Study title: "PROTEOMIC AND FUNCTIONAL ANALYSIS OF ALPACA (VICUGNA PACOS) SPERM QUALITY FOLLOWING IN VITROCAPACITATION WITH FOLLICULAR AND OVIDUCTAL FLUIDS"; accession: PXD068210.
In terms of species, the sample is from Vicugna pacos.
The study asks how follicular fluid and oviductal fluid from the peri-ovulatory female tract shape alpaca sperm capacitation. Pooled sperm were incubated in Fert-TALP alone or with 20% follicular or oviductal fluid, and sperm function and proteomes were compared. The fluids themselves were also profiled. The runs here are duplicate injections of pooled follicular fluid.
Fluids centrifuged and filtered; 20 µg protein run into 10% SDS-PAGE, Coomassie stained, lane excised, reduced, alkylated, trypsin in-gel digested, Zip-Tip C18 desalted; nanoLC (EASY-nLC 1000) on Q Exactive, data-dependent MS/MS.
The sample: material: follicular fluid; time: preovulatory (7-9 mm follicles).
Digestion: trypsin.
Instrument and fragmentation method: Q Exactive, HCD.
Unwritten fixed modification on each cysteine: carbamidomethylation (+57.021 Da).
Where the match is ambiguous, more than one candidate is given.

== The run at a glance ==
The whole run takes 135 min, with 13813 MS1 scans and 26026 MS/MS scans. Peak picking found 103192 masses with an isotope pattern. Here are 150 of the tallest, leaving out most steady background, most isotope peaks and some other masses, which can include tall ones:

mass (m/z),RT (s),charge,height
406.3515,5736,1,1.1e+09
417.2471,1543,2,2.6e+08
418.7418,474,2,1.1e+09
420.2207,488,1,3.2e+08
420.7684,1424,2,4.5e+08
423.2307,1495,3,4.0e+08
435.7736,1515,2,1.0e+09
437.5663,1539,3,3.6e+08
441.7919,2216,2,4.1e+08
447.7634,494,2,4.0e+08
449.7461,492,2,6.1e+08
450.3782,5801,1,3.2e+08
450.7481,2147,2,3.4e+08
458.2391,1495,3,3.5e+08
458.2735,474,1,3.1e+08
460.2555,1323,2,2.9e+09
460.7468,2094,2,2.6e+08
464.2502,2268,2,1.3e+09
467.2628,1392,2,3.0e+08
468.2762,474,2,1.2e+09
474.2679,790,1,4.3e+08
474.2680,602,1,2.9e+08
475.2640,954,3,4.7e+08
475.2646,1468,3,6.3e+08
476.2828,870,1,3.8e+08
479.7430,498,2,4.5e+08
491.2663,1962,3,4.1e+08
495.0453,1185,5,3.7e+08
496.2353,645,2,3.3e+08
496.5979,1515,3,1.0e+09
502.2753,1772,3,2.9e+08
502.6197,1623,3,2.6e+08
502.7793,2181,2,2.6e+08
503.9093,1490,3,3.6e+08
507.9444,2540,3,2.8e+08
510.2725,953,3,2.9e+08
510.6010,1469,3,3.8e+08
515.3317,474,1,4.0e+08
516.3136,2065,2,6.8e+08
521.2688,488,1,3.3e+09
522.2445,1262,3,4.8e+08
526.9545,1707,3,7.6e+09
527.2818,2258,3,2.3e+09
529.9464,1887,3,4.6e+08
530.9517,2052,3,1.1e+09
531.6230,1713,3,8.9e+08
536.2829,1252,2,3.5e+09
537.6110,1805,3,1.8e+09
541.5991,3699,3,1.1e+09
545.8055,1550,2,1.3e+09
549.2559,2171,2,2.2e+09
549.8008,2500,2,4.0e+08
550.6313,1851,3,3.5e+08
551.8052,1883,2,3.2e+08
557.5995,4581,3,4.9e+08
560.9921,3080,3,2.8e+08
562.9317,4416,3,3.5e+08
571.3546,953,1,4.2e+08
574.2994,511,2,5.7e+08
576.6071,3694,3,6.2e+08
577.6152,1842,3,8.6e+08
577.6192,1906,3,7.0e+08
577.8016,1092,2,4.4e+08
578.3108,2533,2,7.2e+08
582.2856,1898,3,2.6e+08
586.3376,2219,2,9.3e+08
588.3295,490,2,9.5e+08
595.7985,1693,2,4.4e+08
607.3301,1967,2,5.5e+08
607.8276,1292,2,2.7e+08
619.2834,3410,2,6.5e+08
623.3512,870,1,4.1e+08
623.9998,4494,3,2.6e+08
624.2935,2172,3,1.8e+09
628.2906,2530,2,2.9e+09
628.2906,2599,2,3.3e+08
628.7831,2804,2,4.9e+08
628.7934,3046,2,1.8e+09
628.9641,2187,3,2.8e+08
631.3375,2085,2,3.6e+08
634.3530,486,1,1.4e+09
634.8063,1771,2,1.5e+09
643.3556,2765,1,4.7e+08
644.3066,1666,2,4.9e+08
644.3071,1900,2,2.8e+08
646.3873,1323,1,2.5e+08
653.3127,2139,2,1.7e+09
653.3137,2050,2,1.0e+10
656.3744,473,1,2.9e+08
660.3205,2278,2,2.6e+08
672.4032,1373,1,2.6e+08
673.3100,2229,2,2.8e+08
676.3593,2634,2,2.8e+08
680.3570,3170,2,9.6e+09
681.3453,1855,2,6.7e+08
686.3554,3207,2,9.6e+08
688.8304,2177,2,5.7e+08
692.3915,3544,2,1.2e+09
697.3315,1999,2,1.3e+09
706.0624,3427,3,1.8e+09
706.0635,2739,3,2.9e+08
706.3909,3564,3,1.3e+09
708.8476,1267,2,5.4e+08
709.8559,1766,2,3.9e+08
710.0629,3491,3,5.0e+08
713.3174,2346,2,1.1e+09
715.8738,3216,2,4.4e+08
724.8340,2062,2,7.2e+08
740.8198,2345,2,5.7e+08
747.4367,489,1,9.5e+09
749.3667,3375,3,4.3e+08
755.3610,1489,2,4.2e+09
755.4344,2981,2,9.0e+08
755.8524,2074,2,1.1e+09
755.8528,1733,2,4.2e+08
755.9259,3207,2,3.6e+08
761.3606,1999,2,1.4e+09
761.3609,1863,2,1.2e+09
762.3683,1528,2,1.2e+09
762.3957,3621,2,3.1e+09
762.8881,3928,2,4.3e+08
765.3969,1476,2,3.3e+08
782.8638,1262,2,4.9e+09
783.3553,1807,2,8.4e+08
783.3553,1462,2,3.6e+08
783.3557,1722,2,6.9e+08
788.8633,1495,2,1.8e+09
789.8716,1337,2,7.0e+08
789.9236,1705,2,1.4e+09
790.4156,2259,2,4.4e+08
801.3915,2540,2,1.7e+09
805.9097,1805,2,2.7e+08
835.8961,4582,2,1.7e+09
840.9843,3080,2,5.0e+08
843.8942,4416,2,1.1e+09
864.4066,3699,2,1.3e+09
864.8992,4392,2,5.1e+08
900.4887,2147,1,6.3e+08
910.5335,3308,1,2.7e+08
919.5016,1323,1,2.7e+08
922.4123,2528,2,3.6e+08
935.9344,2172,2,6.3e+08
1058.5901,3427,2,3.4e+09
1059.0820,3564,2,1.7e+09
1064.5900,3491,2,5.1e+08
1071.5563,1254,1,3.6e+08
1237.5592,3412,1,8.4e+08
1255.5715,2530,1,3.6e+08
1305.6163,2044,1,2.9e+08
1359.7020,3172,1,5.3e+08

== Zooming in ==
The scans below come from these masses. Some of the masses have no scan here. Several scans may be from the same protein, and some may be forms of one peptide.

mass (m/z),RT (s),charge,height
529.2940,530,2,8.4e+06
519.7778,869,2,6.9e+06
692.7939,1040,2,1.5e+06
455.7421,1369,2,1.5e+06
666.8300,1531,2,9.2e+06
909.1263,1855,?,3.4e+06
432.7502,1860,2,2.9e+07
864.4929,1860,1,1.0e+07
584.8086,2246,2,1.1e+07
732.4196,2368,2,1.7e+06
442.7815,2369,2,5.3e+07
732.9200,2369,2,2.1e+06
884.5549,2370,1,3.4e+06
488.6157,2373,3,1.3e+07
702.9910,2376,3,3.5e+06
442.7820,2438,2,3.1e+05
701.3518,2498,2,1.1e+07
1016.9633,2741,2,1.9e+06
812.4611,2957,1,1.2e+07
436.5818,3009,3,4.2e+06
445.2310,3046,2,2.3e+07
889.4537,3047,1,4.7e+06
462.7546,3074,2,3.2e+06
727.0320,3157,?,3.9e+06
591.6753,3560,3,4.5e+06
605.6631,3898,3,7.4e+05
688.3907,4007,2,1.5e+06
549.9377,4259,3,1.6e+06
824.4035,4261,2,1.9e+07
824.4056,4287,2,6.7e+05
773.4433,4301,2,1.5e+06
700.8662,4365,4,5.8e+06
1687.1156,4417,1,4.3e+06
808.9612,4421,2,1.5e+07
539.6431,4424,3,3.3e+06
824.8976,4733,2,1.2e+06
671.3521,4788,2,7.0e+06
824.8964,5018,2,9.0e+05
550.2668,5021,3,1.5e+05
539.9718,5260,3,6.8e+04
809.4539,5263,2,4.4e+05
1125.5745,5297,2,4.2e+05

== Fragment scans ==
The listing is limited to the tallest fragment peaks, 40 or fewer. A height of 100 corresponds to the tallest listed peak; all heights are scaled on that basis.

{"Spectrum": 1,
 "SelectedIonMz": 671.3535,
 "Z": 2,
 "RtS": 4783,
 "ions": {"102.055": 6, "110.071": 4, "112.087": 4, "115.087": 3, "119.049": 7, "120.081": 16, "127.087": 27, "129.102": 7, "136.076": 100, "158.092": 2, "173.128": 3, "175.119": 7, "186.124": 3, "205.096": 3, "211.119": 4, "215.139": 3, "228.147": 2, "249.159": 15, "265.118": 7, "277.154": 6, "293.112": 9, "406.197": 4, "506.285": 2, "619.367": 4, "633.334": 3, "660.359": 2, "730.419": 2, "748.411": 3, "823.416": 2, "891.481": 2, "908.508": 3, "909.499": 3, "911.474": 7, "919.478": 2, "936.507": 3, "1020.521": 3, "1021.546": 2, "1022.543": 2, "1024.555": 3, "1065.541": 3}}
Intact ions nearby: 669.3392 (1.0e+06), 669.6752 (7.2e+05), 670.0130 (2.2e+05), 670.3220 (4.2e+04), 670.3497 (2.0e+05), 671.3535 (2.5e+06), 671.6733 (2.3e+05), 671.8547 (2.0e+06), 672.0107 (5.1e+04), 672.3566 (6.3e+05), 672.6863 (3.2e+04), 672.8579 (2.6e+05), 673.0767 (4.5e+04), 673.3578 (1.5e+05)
Best candidate: LAYELYTEALR
Probability correct: 50%
Alternative assignments: MSPPRTVAAAGQR - 10%
The evidence is split between these peptides.
From: DnaJ homolog subfamily C member 7 (DNAJC7, A0A6I9HY28), if the peptide is right
Assignments (best match): 102.06 imm(E); 112.09 imm(R-NH3); 136.08 imm(Y); 158.09 y1-NH3; 175.12 y1; 406.20 int(YEL)

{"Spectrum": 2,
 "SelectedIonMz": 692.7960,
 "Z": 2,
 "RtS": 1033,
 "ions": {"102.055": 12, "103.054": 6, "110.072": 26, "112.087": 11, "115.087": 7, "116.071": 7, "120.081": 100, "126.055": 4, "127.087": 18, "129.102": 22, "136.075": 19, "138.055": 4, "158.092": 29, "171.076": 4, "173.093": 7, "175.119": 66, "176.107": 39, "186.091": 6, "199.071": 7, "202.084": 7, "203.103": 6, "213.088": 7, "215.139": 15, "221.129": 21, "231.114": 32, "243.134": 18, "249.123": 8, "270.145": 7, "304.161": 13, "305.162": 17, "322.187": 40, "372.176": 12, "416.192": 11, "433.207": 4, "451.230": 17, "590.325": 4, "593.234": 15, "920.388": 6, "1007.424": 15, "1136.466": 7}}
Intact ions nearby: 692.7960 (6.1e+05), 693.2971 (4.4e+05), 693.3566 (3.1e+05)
Best candidate: FTESNNVCEER
Probability correct: 99%
From: Afamin (AFM, A0A6I9IGR6)
Assignments: 102.06 imm(E); 112.09 imm(R-NH3); 120.08 imm(F); 158.09 y1-NH3; 175.12 y1; 202.08 int(SN); 221.13 a2; 231.11 b2-H2O; 249.12 b2; 304.16 y2; 433.21 y3; 593.23 y4; 920.39 y7; 1007.42 y8; 1136.47 y9

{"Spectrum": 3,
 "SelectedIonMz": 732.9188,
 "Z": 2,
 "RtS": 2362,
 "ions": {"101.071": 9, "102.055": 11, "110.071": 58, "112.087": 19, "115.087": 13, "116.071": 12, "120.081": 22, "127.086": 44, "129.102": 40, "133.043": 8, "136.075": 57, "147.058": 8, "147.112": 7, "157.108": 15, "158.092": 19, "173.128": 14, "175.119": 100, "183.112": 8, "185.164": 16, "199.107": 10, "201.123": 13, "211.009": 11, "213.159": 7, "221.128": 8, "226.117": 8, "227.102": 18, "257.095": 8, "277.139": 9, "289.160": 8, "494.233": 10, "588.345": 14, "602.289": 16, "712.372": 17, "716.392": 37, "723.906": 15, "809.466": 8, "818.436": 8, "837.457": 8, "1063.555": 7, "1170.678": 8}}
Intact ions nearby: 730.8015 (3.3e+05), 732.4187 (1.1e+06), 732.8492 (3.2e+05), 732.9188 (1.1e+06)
Best candidate: RHTELSIPELLR isolated at M+1
Probability correct: 80%
From: Afamin (AFM, A0A6I9IGR6), if the peptide is right
Assignments: 102.06 imm(E); 110.07 imm(H); 112.09 imm(R-NH3); 157.11 y1-H2O; 158.09 y1-NH3; 175.12 y1; 277.14 b2-NH3; 723.91 precursor-NH3++; 809.47 a7; 837.46 b7; 1063.56 b9; 1170.68 y10

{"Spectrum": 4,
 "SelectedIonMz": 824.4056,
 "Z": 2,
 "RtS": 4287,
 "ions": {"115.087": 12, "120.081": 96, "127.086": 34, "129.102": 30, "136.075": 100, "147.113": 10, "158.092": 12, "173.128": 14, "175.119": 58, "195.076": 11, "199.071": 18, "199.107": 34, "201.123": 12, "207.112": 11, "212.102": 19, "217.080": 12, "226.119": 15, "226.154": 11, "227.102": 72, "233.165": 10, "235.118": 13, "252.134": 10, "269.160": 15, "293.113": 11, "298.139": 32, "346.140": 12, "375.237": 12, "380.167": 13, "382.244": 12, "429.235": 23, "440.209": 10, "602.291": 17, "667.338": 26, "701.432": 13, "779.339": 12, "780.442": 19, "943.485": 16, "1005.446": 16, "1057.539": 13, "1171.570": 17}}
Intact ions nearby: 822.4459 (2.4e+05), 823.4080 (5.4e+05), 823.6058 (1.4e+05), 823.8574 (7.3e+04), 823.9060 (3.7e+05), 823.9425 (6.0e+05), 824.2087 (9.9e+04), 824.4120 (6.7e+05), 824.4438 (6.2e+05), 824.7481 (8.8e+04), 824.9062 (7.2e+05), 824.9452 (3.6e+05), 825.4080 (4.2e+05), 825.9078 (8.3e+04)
Best candidate: ESFLNNYIYEISR
Probability correct: 99%
From: Afamin (AFM, A0A6I9IGR6)
Assignments: 120.08 imm(F); 136.08 imm(Y); 158.09 y1-NH3; 173.13 int(IS-CO); 175.12 y1; 199.07 b2-H2O; 201.12 int(IS); 217.08 b2; 293.11 int(YE); 346.14 b3-H2O; 375.24 y3; 667.34 y5; 943.49 y7; 1057.54 y8; 1171.57 y9

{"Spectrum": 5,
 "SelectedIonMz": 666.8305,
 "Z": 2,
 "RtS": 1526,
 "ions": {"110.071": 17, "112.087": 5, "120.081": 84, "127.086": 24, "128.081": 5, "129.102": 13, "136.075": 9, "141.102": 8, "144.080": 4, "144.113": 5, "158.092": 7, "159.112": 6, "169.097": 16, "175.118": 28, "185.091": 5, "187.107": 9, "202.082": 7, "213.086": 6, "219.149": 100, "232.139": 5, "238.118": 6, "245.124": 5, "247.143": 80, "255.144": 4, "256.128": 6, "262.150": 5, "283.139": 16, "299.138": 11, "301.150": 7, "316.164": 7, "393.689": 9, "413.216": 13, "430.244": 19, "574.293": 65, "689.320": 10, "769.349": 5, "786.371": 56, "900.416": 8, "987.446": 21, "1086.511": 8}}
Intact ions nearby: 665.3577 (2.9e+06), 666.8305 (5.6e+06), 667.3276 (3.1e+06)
Best candidate: VFVSNPDGSPASR
Probability correct: 99%
From: Complement C3 (LOC102538252, A0ABM5C6N6)
Assignments: 112.09 imm(R-NH3); 120.08 imm(F); 141.10 int(PA-CO); 158.09 y1-NH3; 159.11 int(VS-CO); 169.10 int(PA); 175.12 y1; 185.09 int(SP); 187.11 int(VS); 202.08 int(SN); 213.09 int(PD); 219.15 a2; 238.12 int(SPA-H2O); 245.12 y2-NH3; 247.14 b2; 256.13 int(SPA); 262.15 y2; 283.14 int(VSN-H2O); 301.15 int(VSN); 316.16 y3-NH3; 393.69 y8++; 413.22 y4-NH3; 430.24 y4; 574.29 y6; 689.32 y7; 769.35 y8-NH3; 786.37 y8; 900.42 y9; 987.45 y10; 1086.51 y11

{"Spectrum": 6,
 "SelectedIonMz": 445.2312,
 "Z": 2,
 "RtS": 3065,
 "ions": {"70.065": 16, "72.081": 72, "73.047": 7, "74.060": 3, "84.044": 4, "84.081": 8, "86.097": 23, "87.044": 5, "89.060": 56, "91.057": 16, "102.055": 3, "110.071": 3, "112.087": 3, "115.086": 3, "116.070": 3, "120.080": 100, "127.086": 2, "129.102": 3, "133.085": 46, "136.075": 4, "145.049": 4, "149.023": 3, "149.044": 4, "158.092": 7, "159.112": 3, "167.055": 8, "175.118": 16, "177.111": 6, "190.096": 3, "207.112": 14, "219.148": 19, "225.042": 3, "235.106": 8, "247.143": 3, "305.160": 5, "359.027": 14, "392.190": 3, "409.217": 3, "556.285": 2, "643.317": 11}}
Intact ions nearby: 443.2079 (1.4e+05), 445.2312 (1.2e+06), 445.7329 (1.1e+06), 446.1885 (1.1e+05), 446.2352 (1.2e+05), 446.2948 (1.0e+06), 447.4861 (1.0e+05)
Best candidate: VFSFSFR
Probability correct: 95%
From: Pregnancy zone protein-like (LOC102529833, A0A6J0B017)
Assignments: 72.08 imm(V); 112.09 imm(R-NH3); 120.08 imm(F); 158.09 y1-NH3; 175.12 y1; 207.11 int(FS-CO); 219.15 a2; 235.11 int(FS); 247.14 b2; 305.16 y2-NH3; 392.19 y3-NH3; 409.22 y3; 556.29 y4; 643.32 y5

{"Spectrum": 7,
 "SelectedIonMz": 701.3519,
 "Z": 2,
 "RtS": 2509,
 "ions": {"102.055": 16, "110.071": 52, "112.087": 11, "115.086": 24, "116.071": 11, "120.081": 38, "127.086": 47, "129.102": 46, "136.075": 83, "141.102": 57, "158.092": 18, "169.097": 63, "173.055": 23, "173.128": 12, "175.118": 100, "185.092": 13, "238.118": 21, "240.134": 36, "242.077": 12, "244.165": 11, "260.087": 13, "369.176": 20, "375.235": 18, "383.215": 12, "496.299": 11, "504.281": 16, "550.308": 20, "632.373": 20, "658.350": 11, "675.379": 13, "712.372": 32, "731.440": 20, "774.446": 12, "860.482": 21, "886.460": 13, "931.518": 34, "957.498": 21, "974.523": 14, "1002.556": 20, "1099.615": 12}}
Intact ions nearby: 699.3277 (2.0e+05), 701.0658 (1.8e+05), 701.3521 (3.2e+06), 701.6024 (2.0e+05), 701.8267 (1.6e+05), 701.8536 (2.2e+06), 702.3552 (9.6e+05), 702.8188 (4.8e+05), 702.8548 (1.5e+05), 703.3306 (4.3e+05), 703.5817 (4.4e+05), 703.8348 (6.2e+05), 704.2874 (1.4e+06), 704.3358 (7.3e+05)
Best candidate: no confident match

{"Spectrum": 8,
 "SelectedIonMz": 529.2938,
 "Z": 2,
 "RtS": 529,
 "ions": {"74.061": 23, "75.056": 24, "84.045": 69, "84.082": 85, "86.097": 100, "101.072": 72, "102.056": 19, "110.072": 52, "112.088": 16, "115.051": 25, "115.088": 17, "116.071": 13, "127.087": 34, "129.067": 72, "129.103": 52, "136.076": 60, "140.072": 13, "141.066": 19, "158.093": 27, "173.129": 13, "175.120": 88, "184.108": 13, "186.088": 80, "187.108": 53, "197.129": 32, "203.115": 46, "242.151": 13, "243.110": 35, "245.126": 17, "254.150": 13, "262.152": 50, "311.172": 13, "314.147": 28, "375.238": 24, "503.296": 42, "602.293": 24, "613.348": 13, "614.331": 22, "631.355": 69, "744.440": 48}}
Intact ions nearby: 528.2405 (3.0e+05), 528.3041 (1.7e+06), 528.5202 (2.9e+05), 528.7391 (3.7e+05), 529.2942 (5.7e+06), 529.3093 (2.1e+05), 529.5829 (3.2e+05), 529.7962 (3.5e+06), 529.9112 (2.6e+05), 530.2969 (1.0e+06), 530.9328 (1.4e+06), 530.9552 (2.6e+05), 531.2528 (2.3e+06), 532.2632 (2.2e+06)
Best candidate: AGGQIQQISR
Probability correct: 90%
From: Complement C3 (LOC102538252, A0ABM5C6N6)
Assignments: 84.05 imm(Q-NH3); 86.10 imm(L/I); 101.07 a2; 112.09 imm(R-NH3); 115.05 int(GG); 129.07 b2; 158.09 a3; 175.12 y1; 186.09 b3; 242.15 int(QI); 243.11 int(GGQ); 245.13 y2-NH3; 262.15 y2; 314.15 b4; 375.24 y3; 503.30 y4; 613.35 y5-H2O; 614.33 y5-NH3; 631.36 y5; 744.44 y6

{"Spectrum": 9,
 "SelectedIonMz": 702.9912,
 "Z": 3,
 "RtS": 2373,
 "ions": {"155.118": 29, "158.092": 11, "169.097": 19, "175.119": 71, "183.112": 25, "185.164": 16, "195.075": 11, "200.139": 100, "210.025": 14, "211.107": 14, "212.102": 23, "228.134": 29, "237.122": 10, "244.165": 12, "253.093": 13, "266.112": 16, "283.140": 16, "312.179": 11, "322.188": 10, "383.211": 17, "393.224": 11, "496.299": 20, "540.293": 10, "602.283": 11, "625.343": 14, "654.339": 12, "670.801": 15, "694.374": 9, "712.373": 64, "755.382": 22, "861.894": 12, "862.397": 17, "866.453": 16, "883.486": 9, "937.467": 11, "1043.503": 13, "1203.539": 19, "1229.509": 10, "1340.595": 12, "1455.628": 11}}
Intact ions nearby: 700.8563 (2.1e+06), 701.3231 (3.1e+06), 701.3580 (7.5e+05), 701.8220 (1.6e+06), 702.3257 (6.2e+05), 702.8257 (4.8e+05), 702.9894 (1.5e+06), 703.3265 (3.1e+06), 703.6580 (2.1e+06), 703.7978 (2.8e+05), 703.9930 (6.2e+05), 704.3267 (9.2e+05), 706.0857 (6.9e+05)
Best candidate: no confident match

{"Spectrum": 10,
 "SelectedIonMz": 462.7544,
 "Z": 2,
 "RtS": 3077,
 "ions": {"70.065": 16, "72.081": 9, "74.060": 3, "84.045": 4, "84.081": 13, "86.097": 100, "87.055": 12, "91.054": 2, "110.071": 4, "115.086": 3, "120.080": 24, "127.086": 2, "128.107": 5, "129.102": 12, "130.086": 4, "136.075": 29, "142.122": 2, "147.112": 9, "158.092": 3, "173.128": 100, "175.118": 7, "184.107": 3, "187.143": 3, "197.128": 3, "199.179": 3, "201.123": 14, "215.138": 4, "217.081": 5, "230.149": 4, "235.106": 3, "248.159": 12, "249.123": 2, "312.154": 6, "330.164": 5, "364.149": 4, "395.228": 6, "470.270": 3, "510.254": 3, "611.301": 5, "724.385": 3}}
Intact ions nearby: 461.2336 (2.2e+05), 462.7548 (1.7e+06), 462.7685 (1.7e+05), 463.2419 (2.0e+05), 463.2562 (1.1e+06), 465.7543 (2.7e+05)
Best candidate: SLLTDFTK
Probability correct: 99%
From: Afamin (AFM, A0A6I9IGR6)
Assignments: 74.06 imm(T); 84.08 imm(K-NH3); 86.10 imm(L/I); 120.08 imm(F); 129.10 y1-H2O; 130.09 y1-NH3; 147.11 y1; 173.13 a2; 187.14 int(LT-CO); 197.13 int(LT-H2O); 201.12 b2; 215.14 int(LT); 217.08 int(TD); 230.15 y2-H2O; 248.16 y2; 249.12 int(FT); 312.15 int(LTD-H2O); 330.16 int(LTD); 364.15 int(TDF); 395.23 y3; 510.25 y4; 611.30 y5; 724.39 y6

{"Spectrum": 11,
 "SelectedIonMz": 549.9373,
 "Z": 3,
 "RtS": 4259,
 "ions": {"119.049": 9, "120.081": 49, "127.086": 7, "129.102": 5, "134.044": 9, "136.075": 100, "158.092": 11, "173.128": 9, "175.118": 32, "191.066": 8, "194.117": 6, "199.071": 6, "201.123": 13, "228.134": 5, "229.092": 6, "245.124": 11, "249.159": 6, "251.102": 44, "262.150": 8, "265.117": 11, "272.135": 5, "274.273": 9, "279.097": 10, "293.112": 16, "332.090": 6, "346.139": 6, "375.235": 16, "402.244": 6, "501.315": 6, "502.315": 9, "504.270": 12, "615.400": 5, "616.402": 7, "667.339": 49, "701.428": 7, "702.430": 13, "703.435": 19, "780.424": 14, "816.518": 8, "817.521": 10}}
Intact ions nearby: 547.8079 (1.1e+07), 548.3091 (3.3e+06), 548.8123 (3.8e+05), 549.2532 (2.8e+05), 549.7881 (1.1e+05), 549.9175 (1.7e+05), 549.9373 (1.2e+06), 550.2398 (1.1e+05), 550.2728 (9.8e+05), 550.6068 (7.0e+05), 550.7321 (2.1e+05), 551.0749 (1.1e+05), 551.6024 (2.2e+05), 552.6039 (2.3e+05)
The same neutral mass as scan 4, in a different charge state and at about the same time. The peaks in common include that scan's y1, y3 and y5.
Best candidate: ESFLNNYIYEISR
Probability correct: 99%
From: Afamin (AFM, A0A6I9IGR6)
Assignments: 120.08 imm(F); 136.08 imm(Y); 158.09 y1-NH3; 173.13 int(IS-CO); 175.12 y1; 199.07 b2-H2O; 201.12 int(IS); 228.13 int(LN); 229.09 int(NN); 245.12 y2-NH3; 262.15 y2; 265.12 int(YE-CO); 293.11 int(YE); 346.14 b3-H2O; 375.24 y3; 504.27 y4; 667.34 y5; 780.42 y6

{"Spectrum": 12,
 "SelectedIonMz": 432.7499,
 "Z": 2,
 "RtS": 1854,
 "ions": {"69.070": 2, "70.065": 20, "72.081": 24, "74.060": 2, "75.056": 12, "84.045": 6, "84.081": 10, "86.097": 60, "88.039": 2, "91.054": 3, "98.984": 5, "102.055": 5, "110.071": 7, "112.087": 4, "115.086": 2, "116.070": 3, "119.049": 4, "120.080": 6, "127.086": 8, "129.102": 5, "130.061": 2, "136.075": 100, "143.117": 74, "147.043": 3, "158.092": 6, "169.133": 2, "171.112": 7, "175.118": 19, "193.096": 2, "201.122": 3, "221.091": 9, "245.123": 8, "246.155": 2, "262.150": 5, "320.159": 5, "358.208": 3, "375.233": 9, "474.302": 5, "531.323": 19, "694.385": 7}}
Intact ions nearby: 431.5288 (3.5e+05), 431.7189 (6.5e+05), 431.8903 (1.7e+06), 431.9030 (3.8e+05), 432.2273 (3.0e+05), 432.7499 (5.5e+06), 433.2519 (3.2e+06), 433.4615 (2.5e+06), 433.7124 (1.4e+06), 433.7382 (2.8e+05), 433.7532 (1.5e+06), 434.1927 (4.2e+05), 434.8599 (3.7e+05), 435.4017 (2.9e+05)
Best candidate: GIYGVISR
Probability correct: 99%
From: Complement C5 (C5, A0A6I9IAM9)
Assignments: 72.08 imm(V); 86.10 imm(L/I); 112.09 imm(R-NH3); 136.08 imm(Y); 143.12 a2; 158.09 y1-NH3; 171.11 b2; 175.12 y1; 193.10 int(YG-CO); 201.12 int(IS); 221.09 int(YG); 245.12 y2-NH3; 262.15 y2; 320.16 int(YGV); 358.21 y3-NH3; 375.23 y3; 474.30 y4; 531.32 y5; 694.39 y6

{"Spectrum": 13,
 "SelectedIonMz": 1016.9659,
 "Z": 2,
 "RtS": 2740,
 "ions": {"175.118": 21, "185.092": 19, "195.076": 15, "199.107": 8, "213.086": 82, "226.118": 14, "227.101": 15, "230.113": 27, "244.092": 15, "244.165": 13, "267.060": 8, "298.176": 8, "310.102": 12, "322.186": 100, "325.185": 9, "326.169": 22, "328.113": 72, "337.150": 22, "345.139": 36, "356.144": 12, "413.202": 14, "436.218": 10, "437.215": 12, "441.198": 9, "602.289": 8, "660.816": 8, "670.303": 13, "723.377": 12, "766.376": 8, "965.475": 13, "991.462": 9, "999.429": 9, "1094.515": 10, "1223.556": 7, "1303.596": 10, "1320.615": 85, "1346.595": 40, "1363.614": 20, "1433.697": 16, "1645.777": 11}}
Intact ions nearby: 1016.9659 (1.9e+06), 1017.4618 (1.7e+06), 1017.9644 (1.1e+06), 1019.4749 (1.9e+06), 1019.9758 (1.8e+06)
Best candidate: none found

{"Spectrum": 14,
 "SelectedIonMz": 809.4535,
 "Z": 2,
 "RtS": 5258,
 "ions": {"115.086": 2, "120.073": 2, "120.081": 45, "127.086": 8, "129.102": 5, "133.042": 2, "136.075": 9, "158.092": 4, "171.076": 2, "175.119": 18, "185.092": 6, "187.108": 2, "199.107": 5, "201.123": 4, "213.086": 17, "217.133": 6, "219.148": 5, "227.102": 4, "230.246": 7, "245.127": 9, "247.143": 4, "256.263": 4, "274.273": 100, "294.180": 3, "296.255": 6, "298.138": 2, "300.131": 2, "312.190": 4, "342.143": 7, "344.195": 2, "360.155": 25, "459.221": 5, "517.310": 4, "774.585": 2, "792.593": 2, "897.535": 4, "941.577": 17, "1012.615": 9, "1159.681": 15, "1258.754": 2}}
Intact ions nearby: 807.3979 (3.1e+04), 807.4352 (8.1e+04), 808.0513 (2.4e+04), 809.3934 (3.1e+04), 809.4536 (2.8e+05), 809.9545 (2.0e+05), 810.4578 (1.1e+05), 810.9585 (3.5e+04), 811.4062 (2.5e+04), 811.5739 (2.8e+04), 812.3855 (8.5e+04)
Best candidate: N(deam)PFVFAPTLLTVAAR
Probability correct: 98%
From: Afamin (AFM, A0A6I9IGR6)
Assignments: 120.08 imm(F); 158.09 y1-NH3; 175.12 y1; 185.09 a2; 199.11 int(PT); 201.12 int(TV); 213.09 b2; 217.13 int(PF-CO); 219.15 int(FV-CO); 245.13 int(PF); 247.14 int(FV); 294.18 int(PTL-H2O); 312.19 int(PTL); 342.14 b3-H2O; 344.20 int(PFV); 360.16 b3; 459.22 b4; 517.31 y5; 941.58 y9; 1012.62 y10; 1159.68 y11; 1258.75 y12

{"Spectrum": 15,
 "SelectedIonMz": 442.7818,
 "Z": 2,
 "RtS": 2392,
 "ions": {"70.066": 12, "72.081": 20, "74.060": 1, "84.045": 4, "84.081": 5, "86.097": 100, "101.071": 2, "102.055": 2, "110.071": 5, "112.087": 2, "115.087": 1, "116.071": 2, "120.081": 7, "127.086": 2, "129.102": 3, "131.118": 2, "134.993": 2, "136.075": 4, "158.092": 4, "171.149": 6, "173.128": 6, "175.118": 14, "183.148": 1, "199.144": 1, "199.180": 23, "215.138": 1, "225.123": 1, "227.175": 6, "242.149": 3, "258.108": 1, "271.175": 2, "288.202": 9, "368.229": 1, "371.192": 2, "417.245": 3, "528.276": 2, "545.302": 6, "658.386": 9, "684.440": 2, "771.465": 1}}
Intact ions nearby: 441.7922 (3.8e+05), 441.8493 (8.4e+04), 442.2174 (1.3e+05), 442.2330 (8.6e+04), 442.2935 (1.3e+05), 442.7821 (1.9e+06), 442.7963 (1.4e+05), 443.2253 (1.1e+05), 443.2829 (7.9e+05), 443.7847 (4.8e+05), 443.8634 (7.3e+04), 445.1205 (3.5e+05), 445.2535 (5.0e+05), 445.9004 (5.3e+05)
Best candidate: LLLQEIR
Probability correct: 95%
From: Pregnancy zone protein-like (LOC102529833, A0A6J0B017)
Assignments: 84.05 imm(E-H2O); 86.10 imm(L/I); 101.07 imm(Q); 102.06 imm(E); 112.09 imm(R-NH3); 158.09 y1-NH3; 175.12 y1; 199.18 a2; 227.18 b2; 242.15 int(LQ); 258.11 int(QE); 271.18 y2-NH3; 288.20 y2; 371.19 int(LQE); 417.25 y3; 528.28 y4-NH3; 545.30 y4; 658.39 y5; 771.47 y6

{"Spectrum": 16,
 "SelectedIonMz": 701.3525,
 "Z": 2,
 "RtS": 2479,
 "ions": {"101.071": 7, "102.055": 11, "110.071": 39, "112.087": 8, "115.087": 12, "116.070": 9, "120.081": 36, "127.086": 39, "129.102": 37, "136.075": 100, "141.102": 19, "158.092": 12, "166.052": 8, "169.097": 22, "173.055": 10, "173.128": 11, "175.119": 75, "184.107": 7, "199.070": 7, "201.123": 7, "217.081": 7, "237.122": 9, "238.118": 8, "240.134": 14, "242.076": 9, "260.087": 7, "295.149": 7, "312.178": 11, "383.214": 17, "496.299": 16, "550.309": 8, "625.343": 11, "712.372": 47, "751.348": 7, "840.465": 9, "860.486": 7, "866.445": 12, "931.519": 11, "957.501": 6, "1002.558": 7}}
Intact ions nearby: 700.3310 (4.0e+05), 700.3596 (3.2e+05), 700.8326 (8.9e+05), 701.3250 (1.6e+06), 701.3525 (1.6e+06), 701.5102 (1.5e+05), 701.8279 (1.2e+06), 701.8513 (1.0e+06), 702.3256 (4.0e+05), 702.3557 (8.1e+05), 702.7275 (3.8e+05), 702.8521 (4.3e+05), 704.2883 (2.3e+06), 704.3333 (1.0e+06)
Best candidate: none found

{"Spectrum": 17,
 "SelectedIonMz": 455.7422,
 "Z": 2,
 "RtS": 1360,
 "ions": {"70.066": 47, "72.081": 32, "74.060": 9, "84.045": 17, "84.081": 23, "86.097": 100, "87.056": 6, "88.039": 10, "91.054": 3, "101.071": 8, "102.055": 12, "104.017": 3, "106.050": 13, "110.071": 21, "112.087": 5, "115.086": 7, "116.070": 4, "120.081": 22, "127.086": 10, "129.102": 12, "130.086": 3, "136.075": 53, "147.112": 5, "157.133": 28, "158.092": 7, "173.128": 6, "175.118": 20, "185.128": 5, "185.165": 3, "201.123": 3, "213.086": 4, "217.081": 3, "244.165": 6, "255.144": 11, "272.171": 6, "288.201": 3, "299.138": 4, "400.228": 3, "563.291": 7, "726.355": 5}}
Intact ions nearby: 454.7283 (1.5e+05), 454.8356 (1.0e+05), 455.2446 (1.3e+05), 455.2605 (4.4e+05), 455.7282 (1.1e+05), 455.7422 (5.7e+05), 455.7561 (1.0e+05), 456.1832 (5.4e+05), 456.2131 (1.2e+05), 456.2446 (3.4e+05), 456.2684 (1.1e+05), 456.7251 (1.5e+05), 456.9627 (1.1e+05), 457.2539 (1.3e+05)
Best candidate: ALYYQPR
Probability correct: 80%
From: Pregnancy zone protein-like (LOC102529833, A0A6J0B017), if the peptide is right
Assignments: 70.07 imm(P); 84.05 imm(Q-NH3); 86.10 imm(L/I); 101.07 imm(Q); 112.09 imm(R-NH3); 136.08 imm(Y); 157.13 a2; 158.09 y1-NH3; 175.12 y1; 185.13 b2; 255.14 y2-NH3; 272.17 y2; 400.23 y3; 563.29 y4; 726.36 y5

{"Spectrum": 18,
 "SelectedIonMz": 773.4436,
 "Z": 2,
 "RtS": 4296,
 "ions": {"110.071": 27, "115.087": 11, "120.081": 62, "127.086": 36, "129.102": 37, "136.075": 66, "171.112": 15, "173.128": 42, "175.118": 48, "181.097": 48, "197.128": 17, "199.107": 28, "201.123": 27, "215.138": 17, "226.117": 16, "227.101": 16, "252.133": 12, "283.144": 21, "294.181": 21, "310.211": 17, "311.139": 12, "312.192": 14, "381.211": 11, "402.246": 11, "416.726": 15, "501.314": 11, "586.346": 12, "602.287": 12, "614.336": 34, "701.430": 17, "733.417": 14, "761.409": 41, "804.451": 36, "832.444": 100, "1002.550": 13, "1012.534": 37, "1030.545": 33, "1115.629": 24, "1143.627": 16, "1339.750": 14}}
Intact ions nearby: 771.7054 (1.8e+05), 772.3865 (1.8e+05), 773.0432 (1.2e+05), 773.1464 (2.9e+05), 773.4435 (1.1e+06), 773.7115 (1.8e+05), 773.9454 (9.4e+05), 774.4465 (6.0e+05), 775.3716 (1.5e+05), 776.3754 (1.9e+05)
Best candidate: RNPFVFAPTLLTVA
Probability correct: 85%
From: Afamin (AFM, A0A6I9IGR6)
Assignments: 120.08 imm(F); 171.11 y2-H2O; 294.18 int(PTL-H2O); 312.19 int(PTL); 416.73 b7++; 586.35 a5; 614.34 b5; 733.42 a6; 761.41 b6; 804.45 a7; 832.44 b7; 1002.55 a9; 1012.53 b9-H2O; 1030.55 b9; 1115.63 a10; 1143.63 b10; 1339.75 b12-H2O

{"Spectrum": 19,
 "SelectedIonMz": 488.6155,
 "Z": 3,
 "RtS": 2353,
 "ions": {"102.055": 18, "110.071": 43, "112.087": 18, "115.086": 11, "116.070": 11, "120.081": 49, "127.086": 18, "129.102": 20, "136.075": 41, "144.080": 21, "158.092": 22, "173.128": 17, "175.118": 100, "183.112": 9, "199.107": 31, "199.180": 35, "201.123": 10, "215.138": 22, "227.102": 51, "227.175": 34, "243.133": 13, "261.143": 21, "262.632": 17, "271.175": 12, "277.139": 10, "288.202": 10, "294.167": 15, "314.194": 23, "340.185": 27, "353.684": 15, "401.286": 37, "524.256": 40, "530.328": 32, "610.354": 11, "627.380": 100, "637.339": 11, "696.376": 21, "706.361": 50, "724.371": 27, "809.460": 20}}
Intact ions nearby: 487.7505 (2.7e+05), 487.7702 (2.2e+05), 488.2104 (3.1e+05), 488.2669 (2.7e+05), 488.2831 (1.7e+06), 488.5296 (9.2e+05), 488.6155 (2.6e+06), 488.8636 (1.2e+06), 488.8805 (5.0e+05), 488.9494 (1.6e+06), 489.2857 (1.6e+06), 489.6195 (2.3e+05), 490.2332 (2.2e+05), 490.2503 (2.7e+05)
Best candidate: RHTELSIPELLR
Probability correct: 99%
From: Afamin (AFM, A0A6I9IGR6)
Assignments: 102.06 imm(E); 110.07 imm(H); 112.09 imm(R-NH3); 158.09 y1-NH3; 173.13 int(LS-CO); 175.12 y1; 183.11 int(LS-H2O); 199.11 int(PE-CO); 199.18 int(LL-CO); 201.12 int(LS); 215.14 int(EL-CO); 227.10 int(PE); 227.18 int(LL); 243.13 int(EL); 262.63 b4++; 271.18 y2-NH3; 277.14 b2-NH3; 288.20 y2; 294.17 b2; 314.19 y5++; 340.19 int(IPE); 353.68 b6-H2O++; 401.29 y3; 524.26 b4; 530.33 y4; 610.35 y5-NH3; 627.38 y5; 637.34 b5; 696.38 a6; 706.36 b6-H2O; 724.37 b6

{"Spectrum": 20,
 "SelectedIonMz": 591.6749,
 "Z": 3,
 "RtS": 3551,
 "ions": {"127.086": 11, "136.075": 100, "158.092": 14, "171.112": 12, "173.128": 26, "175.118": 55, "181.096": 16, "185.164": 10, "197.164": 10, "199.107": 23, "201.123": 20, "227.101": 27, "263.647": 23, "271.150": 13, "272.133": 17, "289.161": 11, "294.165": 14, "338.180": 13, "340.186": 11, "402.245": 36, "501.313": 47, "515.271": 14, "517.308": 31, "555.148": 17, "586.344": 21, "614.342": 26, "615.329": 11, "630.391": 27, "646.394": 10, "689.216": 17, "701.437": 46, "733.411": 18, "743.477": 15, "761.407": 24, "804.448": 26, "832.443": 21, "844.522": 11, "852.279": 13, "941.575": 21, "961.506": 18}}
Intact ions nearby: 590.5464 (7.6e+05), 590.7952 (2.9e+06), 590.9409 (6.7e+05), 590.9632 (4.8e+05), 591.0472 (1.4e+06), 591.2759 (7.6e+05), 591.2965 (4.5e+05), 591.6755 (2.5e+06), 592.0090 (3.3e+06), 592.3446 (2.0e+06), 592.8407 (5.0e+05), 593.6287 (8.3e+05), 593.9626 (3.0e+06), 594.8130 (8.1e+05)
Compared with scan 18, the neutral mass is about 227.13 Da heavier. Shared peaks include scan 18's b5, b6 and b7.
Best candidate: RNPFVFAPTLLTVAAR
Probability correct: 99%
From: Afamin (AFM, A0A6I9IGR6)
Assignments: 158.09 y1-NH3; 175.12 y1; 271.15 b2; 515.27 b4; 517.31 y5; 586.34 a5; 614.34 b5; 630.39 y6; 733.41 a6; 743.48 y7; 761.41 b6; 804.45 a7; 832.44 b7; 844.52 y8; 941.58 y9

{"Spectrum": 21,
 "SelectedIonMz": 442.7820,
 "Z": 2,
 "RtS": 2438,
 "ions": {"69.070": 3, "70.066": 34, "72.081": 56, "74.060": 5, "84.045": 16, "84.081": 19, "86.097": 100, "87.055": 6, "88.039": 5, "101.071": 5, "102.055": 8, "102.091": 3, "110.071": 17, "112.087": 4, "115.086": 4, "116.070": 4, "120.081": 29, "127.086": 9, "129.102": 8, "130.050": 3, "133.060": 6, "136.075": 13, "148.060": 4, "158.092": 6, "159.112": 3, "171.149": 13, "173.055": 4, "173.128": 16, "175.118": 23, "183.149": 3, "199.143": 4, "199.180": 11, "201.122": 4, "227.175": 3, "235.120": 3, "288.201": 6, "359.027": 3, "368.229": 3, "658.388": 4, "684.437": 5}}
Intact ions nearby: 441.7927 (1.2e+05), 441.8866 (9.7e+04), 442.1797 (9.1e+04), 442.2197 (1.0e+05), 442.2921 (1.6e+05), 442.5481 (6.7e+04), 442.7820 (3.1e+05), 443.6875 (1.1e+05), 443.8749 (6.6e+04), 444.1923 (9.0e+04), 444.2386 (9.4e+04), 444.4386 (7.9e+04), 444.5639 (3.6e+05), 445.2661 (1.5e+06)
Best candidate: unassigned

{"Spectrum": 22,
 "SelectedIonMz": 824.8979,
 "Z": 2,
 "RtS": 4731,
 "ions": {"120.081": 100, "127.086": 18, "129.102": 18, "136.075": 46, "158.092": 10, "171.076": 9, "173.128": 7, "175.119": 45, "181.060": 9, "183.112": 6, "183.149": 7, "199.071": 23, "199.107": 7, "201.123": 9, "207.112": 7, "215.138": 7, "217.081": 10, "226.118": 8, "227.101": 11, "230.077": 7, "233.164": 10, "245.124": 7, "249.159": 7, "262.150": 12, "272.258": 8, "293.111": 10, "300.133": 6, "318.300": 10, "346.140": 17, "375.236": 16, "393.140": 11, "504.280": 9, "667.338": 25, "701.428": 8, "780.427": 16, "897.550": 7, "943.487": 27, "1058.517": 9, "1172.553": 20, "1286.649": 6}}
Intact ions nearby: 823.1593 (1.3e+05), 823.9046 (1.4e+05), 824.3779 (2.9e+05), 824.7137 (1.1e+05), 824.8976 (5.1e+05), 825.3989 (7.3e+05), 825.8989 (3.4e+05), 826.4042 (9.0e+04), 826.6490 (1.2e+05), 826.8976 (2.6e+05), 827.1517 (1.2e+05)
Against scan 4, the neutral mass is about 0.98 Da heavier. The peaks in common include scan 4's b2, y1, y3, y5 and y7. Shifted by that mass: scan 4's y8 to 1058.52, y9 to 1172.55.
Best candidate: ESFLNN(deam)YIYEISR
Probability correct: 95%
From: Afamin (AFM, A0A6I9IGR6)
Assignments: 120.08 imm(F); 136.08 imm(Y); 158.09 y1-NH3; 173.13 int(IS-CO); 175.12 y1; 183.11 int(IS-H2O); 199.07 b2-H2O; 201.12 int(IS); 217.08 b2; 230.08 int(NN(deam)); 245.12 y2-NH3; 262.15 y2; 293.11 int(YE); 346.14 b3-H2O; 375.24 y3; 393.14 int(NN(deam)Y); 504.28 y4; 667.34 y5; 780.43 y6; 943.49 y7; 1058.52 y8; 1172.55 y9

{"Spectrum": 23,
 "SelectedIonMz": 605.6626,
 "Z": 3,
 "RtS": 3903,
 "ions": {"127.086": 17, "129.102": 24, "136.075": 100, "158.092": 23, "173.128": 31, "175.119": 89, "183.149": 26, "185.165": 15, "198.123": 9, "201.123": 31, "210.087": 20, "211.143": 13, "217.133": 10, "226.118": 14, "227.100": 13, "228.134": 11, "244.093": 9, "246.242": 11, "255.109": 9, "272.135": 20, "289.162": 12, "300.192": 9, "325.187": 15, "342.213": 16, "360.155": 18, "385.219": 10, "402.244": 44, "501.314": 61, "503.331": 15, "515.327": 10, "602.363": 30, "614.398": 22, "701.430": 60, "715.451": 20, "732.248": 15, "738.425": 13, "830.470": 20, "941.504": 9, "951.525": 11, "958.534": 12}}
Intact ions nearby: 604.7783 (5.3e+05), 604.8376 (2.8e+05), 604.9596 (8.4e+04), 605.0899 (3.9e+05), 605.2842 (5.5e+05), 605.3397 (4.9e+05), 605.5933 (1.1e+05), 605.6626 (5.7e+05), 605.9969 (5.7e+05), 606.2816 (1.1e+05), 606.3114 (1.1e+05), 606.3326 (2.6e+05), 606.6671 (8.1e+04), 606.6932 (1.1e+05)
Best candidate: K(carb)AVPFDGVQDLSVQIR
Probability correct: 25%
Alternative assignments: (carb)-KAVPFDGVQDLSVQIR - 15%
Same sequence; the site is what is uncertain.
From: Complement C3 (LOC102538252, A0ABM5C6N6), if the peptide is right
Assignments (best match): 158.09 y1-NH3; 175.12 y1; 226.12 b2-NH3; 300.19 int(LSV); 325.19 b3-NH3; 342.21 b3; 360.16 int(PFD); 515.33 y4; 602.36 y5; 715.45 y6; 830.47 y7; 941.50 y8-NH3; 958.53 y8

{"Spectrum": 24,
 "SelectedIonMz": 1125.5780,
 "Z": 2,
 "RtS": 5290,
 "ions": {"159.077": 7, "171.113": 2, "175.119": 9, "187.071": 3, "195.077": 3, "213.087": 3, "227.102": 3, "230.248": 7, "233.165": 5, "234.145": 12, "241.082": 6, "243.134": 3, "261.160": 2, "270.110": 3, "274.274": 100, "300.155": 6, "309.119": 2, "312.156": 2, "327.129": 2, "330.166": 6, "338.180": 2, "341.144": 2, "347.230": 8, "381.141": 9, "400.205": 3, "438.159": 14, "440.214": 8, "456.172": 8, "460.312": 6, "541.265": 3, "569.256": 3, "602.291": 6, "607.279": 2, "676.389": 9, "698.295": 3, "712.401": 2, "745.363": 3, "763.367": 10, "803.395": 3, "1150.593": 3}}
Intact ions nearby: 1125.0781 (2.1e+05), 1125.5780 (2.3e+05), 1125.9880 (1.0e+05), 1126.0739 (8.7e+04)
Best candidate: EEGTGLELTGLGSSEITDILSK isolated at M+1
Probability correct: 60%
From: Pregnancy zone protein-like (LOC102529833, A0A6J0B017), if the peptide is right
Assignments: 234.15 y2; 241.08 b2-H2O; 347.23 y3; 456.17 b5-H2O; 460.31 y4; 569.26 b6-H2O; 676.39 y6; 698.30 b7-H2O

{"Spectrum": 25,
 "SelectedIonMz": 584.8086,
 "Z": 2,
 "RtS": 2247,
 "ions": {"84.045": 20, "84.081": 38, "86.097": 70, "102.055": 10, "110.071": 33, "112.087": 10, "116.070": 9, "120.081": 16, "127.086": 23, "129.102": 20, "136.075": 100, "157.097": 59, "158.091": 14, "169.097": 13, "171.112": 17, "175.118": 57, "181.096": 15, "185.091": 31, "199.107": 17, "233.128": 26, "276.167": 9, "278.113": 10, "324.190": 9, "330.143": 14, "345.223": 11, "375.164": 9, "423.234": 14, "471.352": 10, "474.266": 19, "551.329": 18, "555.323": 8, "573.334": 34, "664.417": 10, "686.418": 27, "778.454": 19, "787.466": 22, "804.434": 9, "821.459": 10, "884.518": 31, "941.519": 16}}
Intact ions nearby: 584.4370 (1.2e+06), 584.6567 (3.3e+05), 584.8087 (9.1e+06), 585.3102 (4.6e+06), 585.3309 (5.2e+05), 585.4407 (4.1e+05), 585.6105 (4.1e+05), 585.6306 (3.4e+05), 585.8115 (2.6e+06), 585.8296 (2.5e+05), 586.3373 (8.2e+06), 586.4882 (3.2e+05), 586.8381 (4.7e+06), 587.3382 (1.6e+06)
Best candidate: not identified

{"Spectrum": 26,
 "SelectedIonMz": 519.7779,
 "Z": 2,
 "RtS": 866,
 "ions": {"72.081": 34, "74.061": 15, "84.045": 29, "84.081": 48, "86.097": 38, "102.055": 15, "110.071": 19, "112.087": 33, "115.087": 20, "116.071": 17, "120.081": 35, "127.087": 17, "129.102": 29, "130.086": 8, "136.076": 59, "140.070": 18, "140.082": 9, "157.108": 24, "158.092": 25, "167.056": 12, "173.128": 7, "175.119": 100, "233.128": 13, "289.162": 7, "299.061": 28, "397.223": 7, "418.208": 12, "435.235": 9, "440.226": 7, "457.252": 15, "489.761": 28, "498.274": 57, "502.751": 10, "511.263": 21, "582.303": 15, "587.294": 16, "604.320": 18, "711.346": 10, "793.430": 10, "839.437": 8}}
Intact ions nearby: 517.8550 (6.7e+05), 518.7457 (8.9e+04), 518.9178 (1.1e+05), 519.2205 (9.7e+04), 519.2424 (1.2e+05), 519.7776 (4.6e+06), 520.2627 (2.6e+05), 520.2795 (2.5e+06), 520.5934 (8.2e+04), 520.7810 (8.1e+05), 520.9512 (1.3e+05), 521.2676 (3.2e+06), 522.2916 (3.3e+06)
Best candidate: RK(carb)EFPYR
Probability correct: 80%
Alternative assignments: (carb)-RKEFPYR - 10%
Same sequence; the site is what is uncertain.
From: Complement C5 (C5, A0A6I9IAM9)
Assignments (best match): 84.05 imm(E-H2O); 102.06 imm(E); 112.09 imm(R-NH3); 120.08 imm(F); 136.08 imm(Y); 157.11 y1-H2O; 158.09 y1-NH3; 175.12 y1; 418.21 y3-NH3; 435.24 y3; 440.23 b3-NH3; 457.25 b3; 511.26 precursor-NH3++; 582.30 y4; 587.29 b4-NH3; 604.32 b4; 711.35 y5

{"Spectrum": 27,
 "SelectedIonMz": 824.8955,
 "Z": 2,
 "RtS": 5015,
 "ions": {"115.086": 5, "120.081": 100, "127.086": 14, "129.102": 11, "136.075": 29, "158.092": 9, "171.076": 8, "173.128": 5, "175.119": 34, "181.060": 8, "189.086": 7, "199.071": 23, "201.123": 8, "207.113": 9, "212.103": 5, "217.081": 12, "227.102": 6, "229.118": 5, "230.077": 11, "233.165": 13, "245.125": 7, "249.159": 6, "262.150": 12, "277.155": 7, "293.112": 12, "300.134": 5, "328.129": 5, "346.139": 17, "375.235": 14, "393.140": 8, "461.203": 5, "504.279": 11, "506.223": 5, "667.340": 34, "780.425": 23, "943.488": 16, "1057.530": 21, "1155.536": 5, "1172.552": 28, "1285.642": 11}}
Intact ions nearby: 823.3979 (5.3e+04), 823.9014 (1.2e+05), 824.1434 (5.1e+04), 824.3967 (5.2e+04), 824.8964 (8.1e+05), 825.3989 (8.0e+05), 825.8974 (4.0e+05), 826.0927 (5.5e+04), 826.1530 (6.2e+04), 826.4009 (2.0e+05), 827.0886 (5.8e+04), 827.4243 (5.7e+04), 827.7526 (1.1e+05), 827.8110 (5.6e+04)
Same precursor as scan 22, but 5 min later. A modification may sit on another residue here, which would move the fragments between the two sites. The peaks in common include that scan's y1, y2, y3, y4, y5, y6, y7 and y9.
Best candidate: ESFLN(deam)NYIYEISR
Probability correct: 98%
From: Afamin (AFM, A0A6I9IGR6)
Assignments: 120.08 imm(F); 136.08 imm(Y); 158.09 y1-NH3; 173.13 int(IS-CO); 175.12 y1; 189.09 a2; 199.07 b2-H2O; 201.12 int(IS); 217.08 b2; 229.12 int(LN(deam)); 230.08 int(N(deam)N); 245.13 y2-NH3; 249.16 int(YI-CO); 262.15 y2; 277.16 int(YI); 293.11 int(YE); 346.14 b3-H2O; 375.24 y3; 393.14 int(N(deam)NY); 504.28 y4; 506.22 int(LN(deam)NY); 667.34 y5; 780.43 y6; 943.49 y7; 1057.53 y8; 1155.54 y9-NH3; 1172.55 y9; 1285.64 y10

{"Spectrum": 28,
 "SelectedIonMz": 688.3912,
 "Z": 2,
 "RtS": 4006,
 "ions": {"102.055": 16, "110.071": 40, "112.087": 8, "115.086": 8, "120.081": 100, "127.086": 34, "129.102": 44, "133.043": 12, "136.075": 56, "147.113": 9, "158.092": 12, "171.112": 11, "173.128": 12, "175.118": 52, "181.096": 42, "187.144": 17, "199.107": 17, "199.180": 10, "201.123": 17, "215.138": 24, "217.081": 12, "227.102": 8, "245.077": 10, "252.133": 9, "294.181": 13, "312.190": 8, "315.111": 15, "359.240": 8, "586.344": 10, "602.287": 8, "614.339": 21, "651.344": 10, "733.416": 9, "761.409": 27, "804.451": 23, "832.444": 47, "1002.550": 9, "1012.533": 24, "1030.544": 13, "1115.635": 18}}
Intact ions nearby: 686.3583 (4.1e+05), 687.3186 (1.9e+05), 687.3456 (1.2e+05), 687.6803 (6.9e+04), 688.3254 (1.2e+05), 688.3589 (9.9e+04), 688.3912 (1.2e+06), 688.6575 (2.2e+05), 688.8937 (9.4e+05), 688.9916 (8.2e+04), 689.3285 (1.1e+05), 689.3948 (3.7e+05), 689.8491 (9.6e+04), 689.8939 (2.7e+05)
Relative to scan 18, the neutral mass is about 170.10 Da lighter. Shared peaks include that scan's b5, b6, b7 and b9.
Best candidate: RNPFVFAPTLLT
Probability correct: 75%
From: Afamin (AFM, A0A6I9IGR6), if the peptide is right
Assignments: 102.06 y1-H2O; 112.09 imm(R-NH3); 120.08 imm(F); 215.14 y2-H2O; 294.18 int(PTL-H2O); 312.19 int(PTL); 586.34 a5; 614.34 b5; 733.42 a6; 761.41 b6; 804.45 a7; 832.44 b7; 1002.55 a9; 1012.53 b9-H2O; 1030.54 b9

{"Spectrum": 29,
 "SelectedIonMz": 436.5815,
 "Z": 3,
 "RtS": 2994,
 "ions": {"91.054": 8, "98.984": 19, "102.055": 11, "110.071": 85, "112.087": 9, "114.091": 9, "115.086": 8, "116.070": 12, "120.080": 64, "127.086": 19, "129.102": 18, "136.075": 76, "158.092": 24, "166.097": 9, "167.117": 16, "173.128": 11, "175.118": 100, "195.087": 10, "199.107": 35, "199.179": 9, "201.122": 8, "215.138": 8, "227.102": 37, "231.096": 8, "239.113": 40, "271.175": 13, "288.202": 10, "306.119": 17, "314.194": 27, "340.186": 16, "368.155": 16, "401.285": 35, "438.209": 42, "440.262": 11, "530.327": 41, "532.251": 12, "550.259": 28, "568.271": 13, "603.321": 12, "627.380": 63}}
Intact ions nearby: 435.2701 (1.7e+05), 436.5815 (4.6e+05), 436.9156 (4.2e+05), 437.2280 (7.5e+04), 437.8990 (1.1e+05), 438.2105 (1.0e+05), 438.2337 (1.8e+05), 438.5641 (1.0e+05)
Against scan 19, this peptide measures about 156.10 Da lighter. Shared peaks include that scan's y1, y2, y3, y4, y5 and y5++. Shifted by that mass: scan 19's b4 to 368.16 (b3 here), b6 to 568.27 (b5 here).
Best candidate: HTELSIPELLR
Probability correct: 99%
From: Afamin (AFM, A0A6I9IGR6)
Assignments: 102.06 imm(E); 110.07 imm(H); 112.09 imm(R-NH3); 158.09 y1-NH3; 173.13 int(LS-CO); 175.12 y1; 199.11 int(PE-CO); 201.12 int(LS); 227.10 int(PE); 231.10 int(TE); 239.11 b2; 271.18 y2-NH3; 288.20 y2; 314.19 y5++; 340.19 int(IPE); 368.16 b3; 401.29 y3; 530.33 y4; 550.26 b5-H2O; 568.27 b5; 627.38 y5

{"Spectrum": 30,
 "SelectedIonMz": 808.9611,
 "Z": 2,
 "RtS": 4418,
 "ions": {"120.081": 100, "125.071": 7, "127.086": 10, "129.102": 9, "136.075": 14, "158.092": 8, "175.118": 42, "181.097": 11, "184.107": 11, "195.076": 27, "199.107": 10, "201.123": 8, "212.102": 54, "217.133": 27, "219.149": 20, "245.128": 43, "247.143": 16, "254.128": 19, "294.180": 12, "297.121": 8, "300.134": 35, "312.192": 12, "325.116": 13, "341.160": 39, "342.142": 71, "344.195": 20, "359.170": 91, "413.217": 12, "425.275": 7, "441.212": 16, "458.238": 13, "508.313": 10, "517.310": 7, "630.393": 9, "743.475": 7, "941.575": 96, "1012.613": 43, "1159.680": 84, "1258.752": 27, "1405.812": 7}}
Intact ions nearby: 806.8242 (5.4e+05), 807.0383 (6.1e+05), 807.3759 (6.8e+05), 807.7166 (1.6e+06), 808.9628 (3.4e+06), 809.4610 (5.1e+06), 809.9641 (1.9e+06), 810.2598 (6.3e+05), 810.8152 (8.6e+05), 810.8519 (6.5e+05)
Against scan 14, the neutral mass is about 0.98 Da lighter. The peaks in common include that scan's y1, y5, y9, y10, y11 and y12. Moved by the same mass: that scan's b2 to 212.10, b3 to 359.17, b4 to 458.24.
Best candidate: NPFVFAPTLLTVAAR
Probability correct: 99%
From: Afamin (AFM, A0A6I9IGR6)
Assignments: 120.08 imm(F); 158.09 y1-NH3; 175.12 y1; 181.10 int(PT-H2O); 184.11 a2; 195.08 b2-NH3; 199.11 int(PT); 201.12 int(TV); 212.10 b2; 217.13 int(PF-CO); 219.15 int(FV-CO); 245.13 int(PF); 247.14 int(FV); 294.18 int(PTL-H2O); 312.19 int(PTL); 341.16 b3-H2O; 342.14 b3-NH3; 344.20 int(PFV); 359.17 b3; 425.28 int(PTLL); 441.21 b4-NH3; 458.24 b4; 517.31 y5; 630.39 y6; 743.48 y7; 941.58 y9; 1012.61 y10; 1159.68 y11; 1258.75 y12; 1405.81 y13

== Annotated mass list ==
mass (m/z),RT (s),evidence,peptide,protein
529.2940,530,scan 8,AGGQIQQISR,Complement C3 (A0ABM5C6N6)
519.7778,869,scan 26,RK(carb)EFPYR (site uncertain),Complement C5 (A0A6I9IAM9)
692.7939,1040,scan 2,FTESNNVCEER,AFM
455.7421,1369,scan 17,ALYYQPR (uncertain),"Pregnancy zone protein-like (A0A6J0B017), if the peptide is right"
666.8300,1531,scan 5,VFVSNPDGSPASR,Complement C3 (A0ABM5C6N6)
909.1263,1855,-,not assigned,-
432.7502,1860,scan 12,GIYGVISR,Complement C5 (A0A6I9IAM9)
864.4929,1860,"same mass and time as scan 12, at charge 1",GIYGVISR,Complement C5 (A0A6I9IAM9)
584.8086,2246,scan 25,not assigned,-
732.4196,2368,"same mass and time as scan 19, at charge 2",RHTELSIPELLR,AFM
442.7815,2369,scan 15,LLLQEIR,Pregnancy zone protein-like (A0A6J0B017)
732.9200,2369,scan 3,RHTELSIPELLR isolated at M+1 (uncertain),"AFM, if the peptide is right"
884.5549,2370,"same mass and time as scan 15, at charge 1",LLLQEIR,Pregnancy zone protein-like (A0A6J0B017)
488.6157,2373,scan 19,RHTELSIPELLR,AFM
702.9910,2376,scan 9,not assigned,-
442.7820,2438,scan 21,not assigned,-
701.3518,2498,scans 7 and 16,not assigned,-
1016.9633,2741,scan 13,not assigned,-
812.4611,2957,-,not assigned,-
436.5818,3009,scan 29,HTELSIPELLR,AFM
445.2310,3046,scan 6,VFSFSFR,Pregnancy zone protein-like (A0A6J0B017)
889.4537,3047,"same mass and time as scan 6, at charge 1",VFSFSFR,Pregnancy zone protein-like (A0A6J0B017)
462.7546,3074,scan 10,SLLTDFTK,AFM
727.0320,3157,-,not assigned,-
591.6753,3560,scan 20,RNPFVFAPTLLTVAAR,AFM
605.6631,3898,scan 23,K(carb)AVPFDGVQDLSVQIR (only a guess),"Complement C3 (A0ABM5C6N6), if the peptide is right"
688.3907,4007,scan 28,RNPFVFAPTLLT (uncertain),"AFM, if the peptide is right"
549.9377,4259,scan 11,ESFLNNYIYEISR,AFM
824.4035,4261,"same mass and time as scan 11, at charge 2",ESFLNNYIYEISR,AFM
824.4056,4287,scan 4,ESFLNNYIYEISR,AFM
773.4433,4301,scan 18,RNPFVFAPTLLTVA,AFM
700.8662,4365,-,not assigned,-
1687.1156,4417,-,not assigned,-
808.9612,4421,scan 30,NPFVFAPTLLTVAAR,AFM
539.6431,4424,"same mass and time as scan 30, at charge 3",NPFVFAPTLLTVAAR,AFM
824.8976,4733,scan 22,ESFLNN(deam)YIYEISR,AFM
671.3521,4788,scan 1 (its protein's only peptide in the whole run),LAYELYTEALR (only a guess),"DNAJC7, if the peptide is right (rests on one peptide)"
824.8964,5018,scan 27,ESFLN(deam)NYIYEISR,AFM
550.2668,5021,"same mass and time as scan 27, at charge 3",ESFLN(deam)NYIYEISR,AFM
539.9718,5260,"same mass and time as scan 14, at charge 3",N(deam)PFVFAPTLLTVAAR,AFM
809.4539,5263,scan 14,N(deam)PFVFAPTLLTVAAR,AFM
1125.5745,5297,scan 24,EEGTGLELTGLGSSEITDILSK isolated at M+1 (uncertain),"Pregnancy zone protein-like (A0A6J0B017), if the peptide is right"

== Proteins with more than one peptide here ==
- Scans 2, 4, 10, 11, 14, 18, 19, 20, 22, 27, 29 and 30: 8 peptides of Afamin (AFM, A0A6I9IGR6). These scans cover residues 156-184, 333-343, 361-372 and 568-575 of its 604 residues. Scans 3 and 28 may belong here too.
- Scans 5 and 8: 2 peptides of Complement C3 (LOC102538252, A0ABM5C6N6). These scans cover residues 373-385 and 885-894 of its 1350 residues. Scan 23 may belong here too.
- Scans 6 and 15: 2 peptides of Pregnancy zone protein-like (LOC102529833, A0A6J0B017). These scans cover residues 522-528 and 1300-1306 of its 1477 residues. Scans 17 and 24 may belong here too.
- Scans 12 and 26: 2 peptides of Complement C5 (C5, A0A6I9IAM9). These scans cover residues 948-962 of its 1677 residues.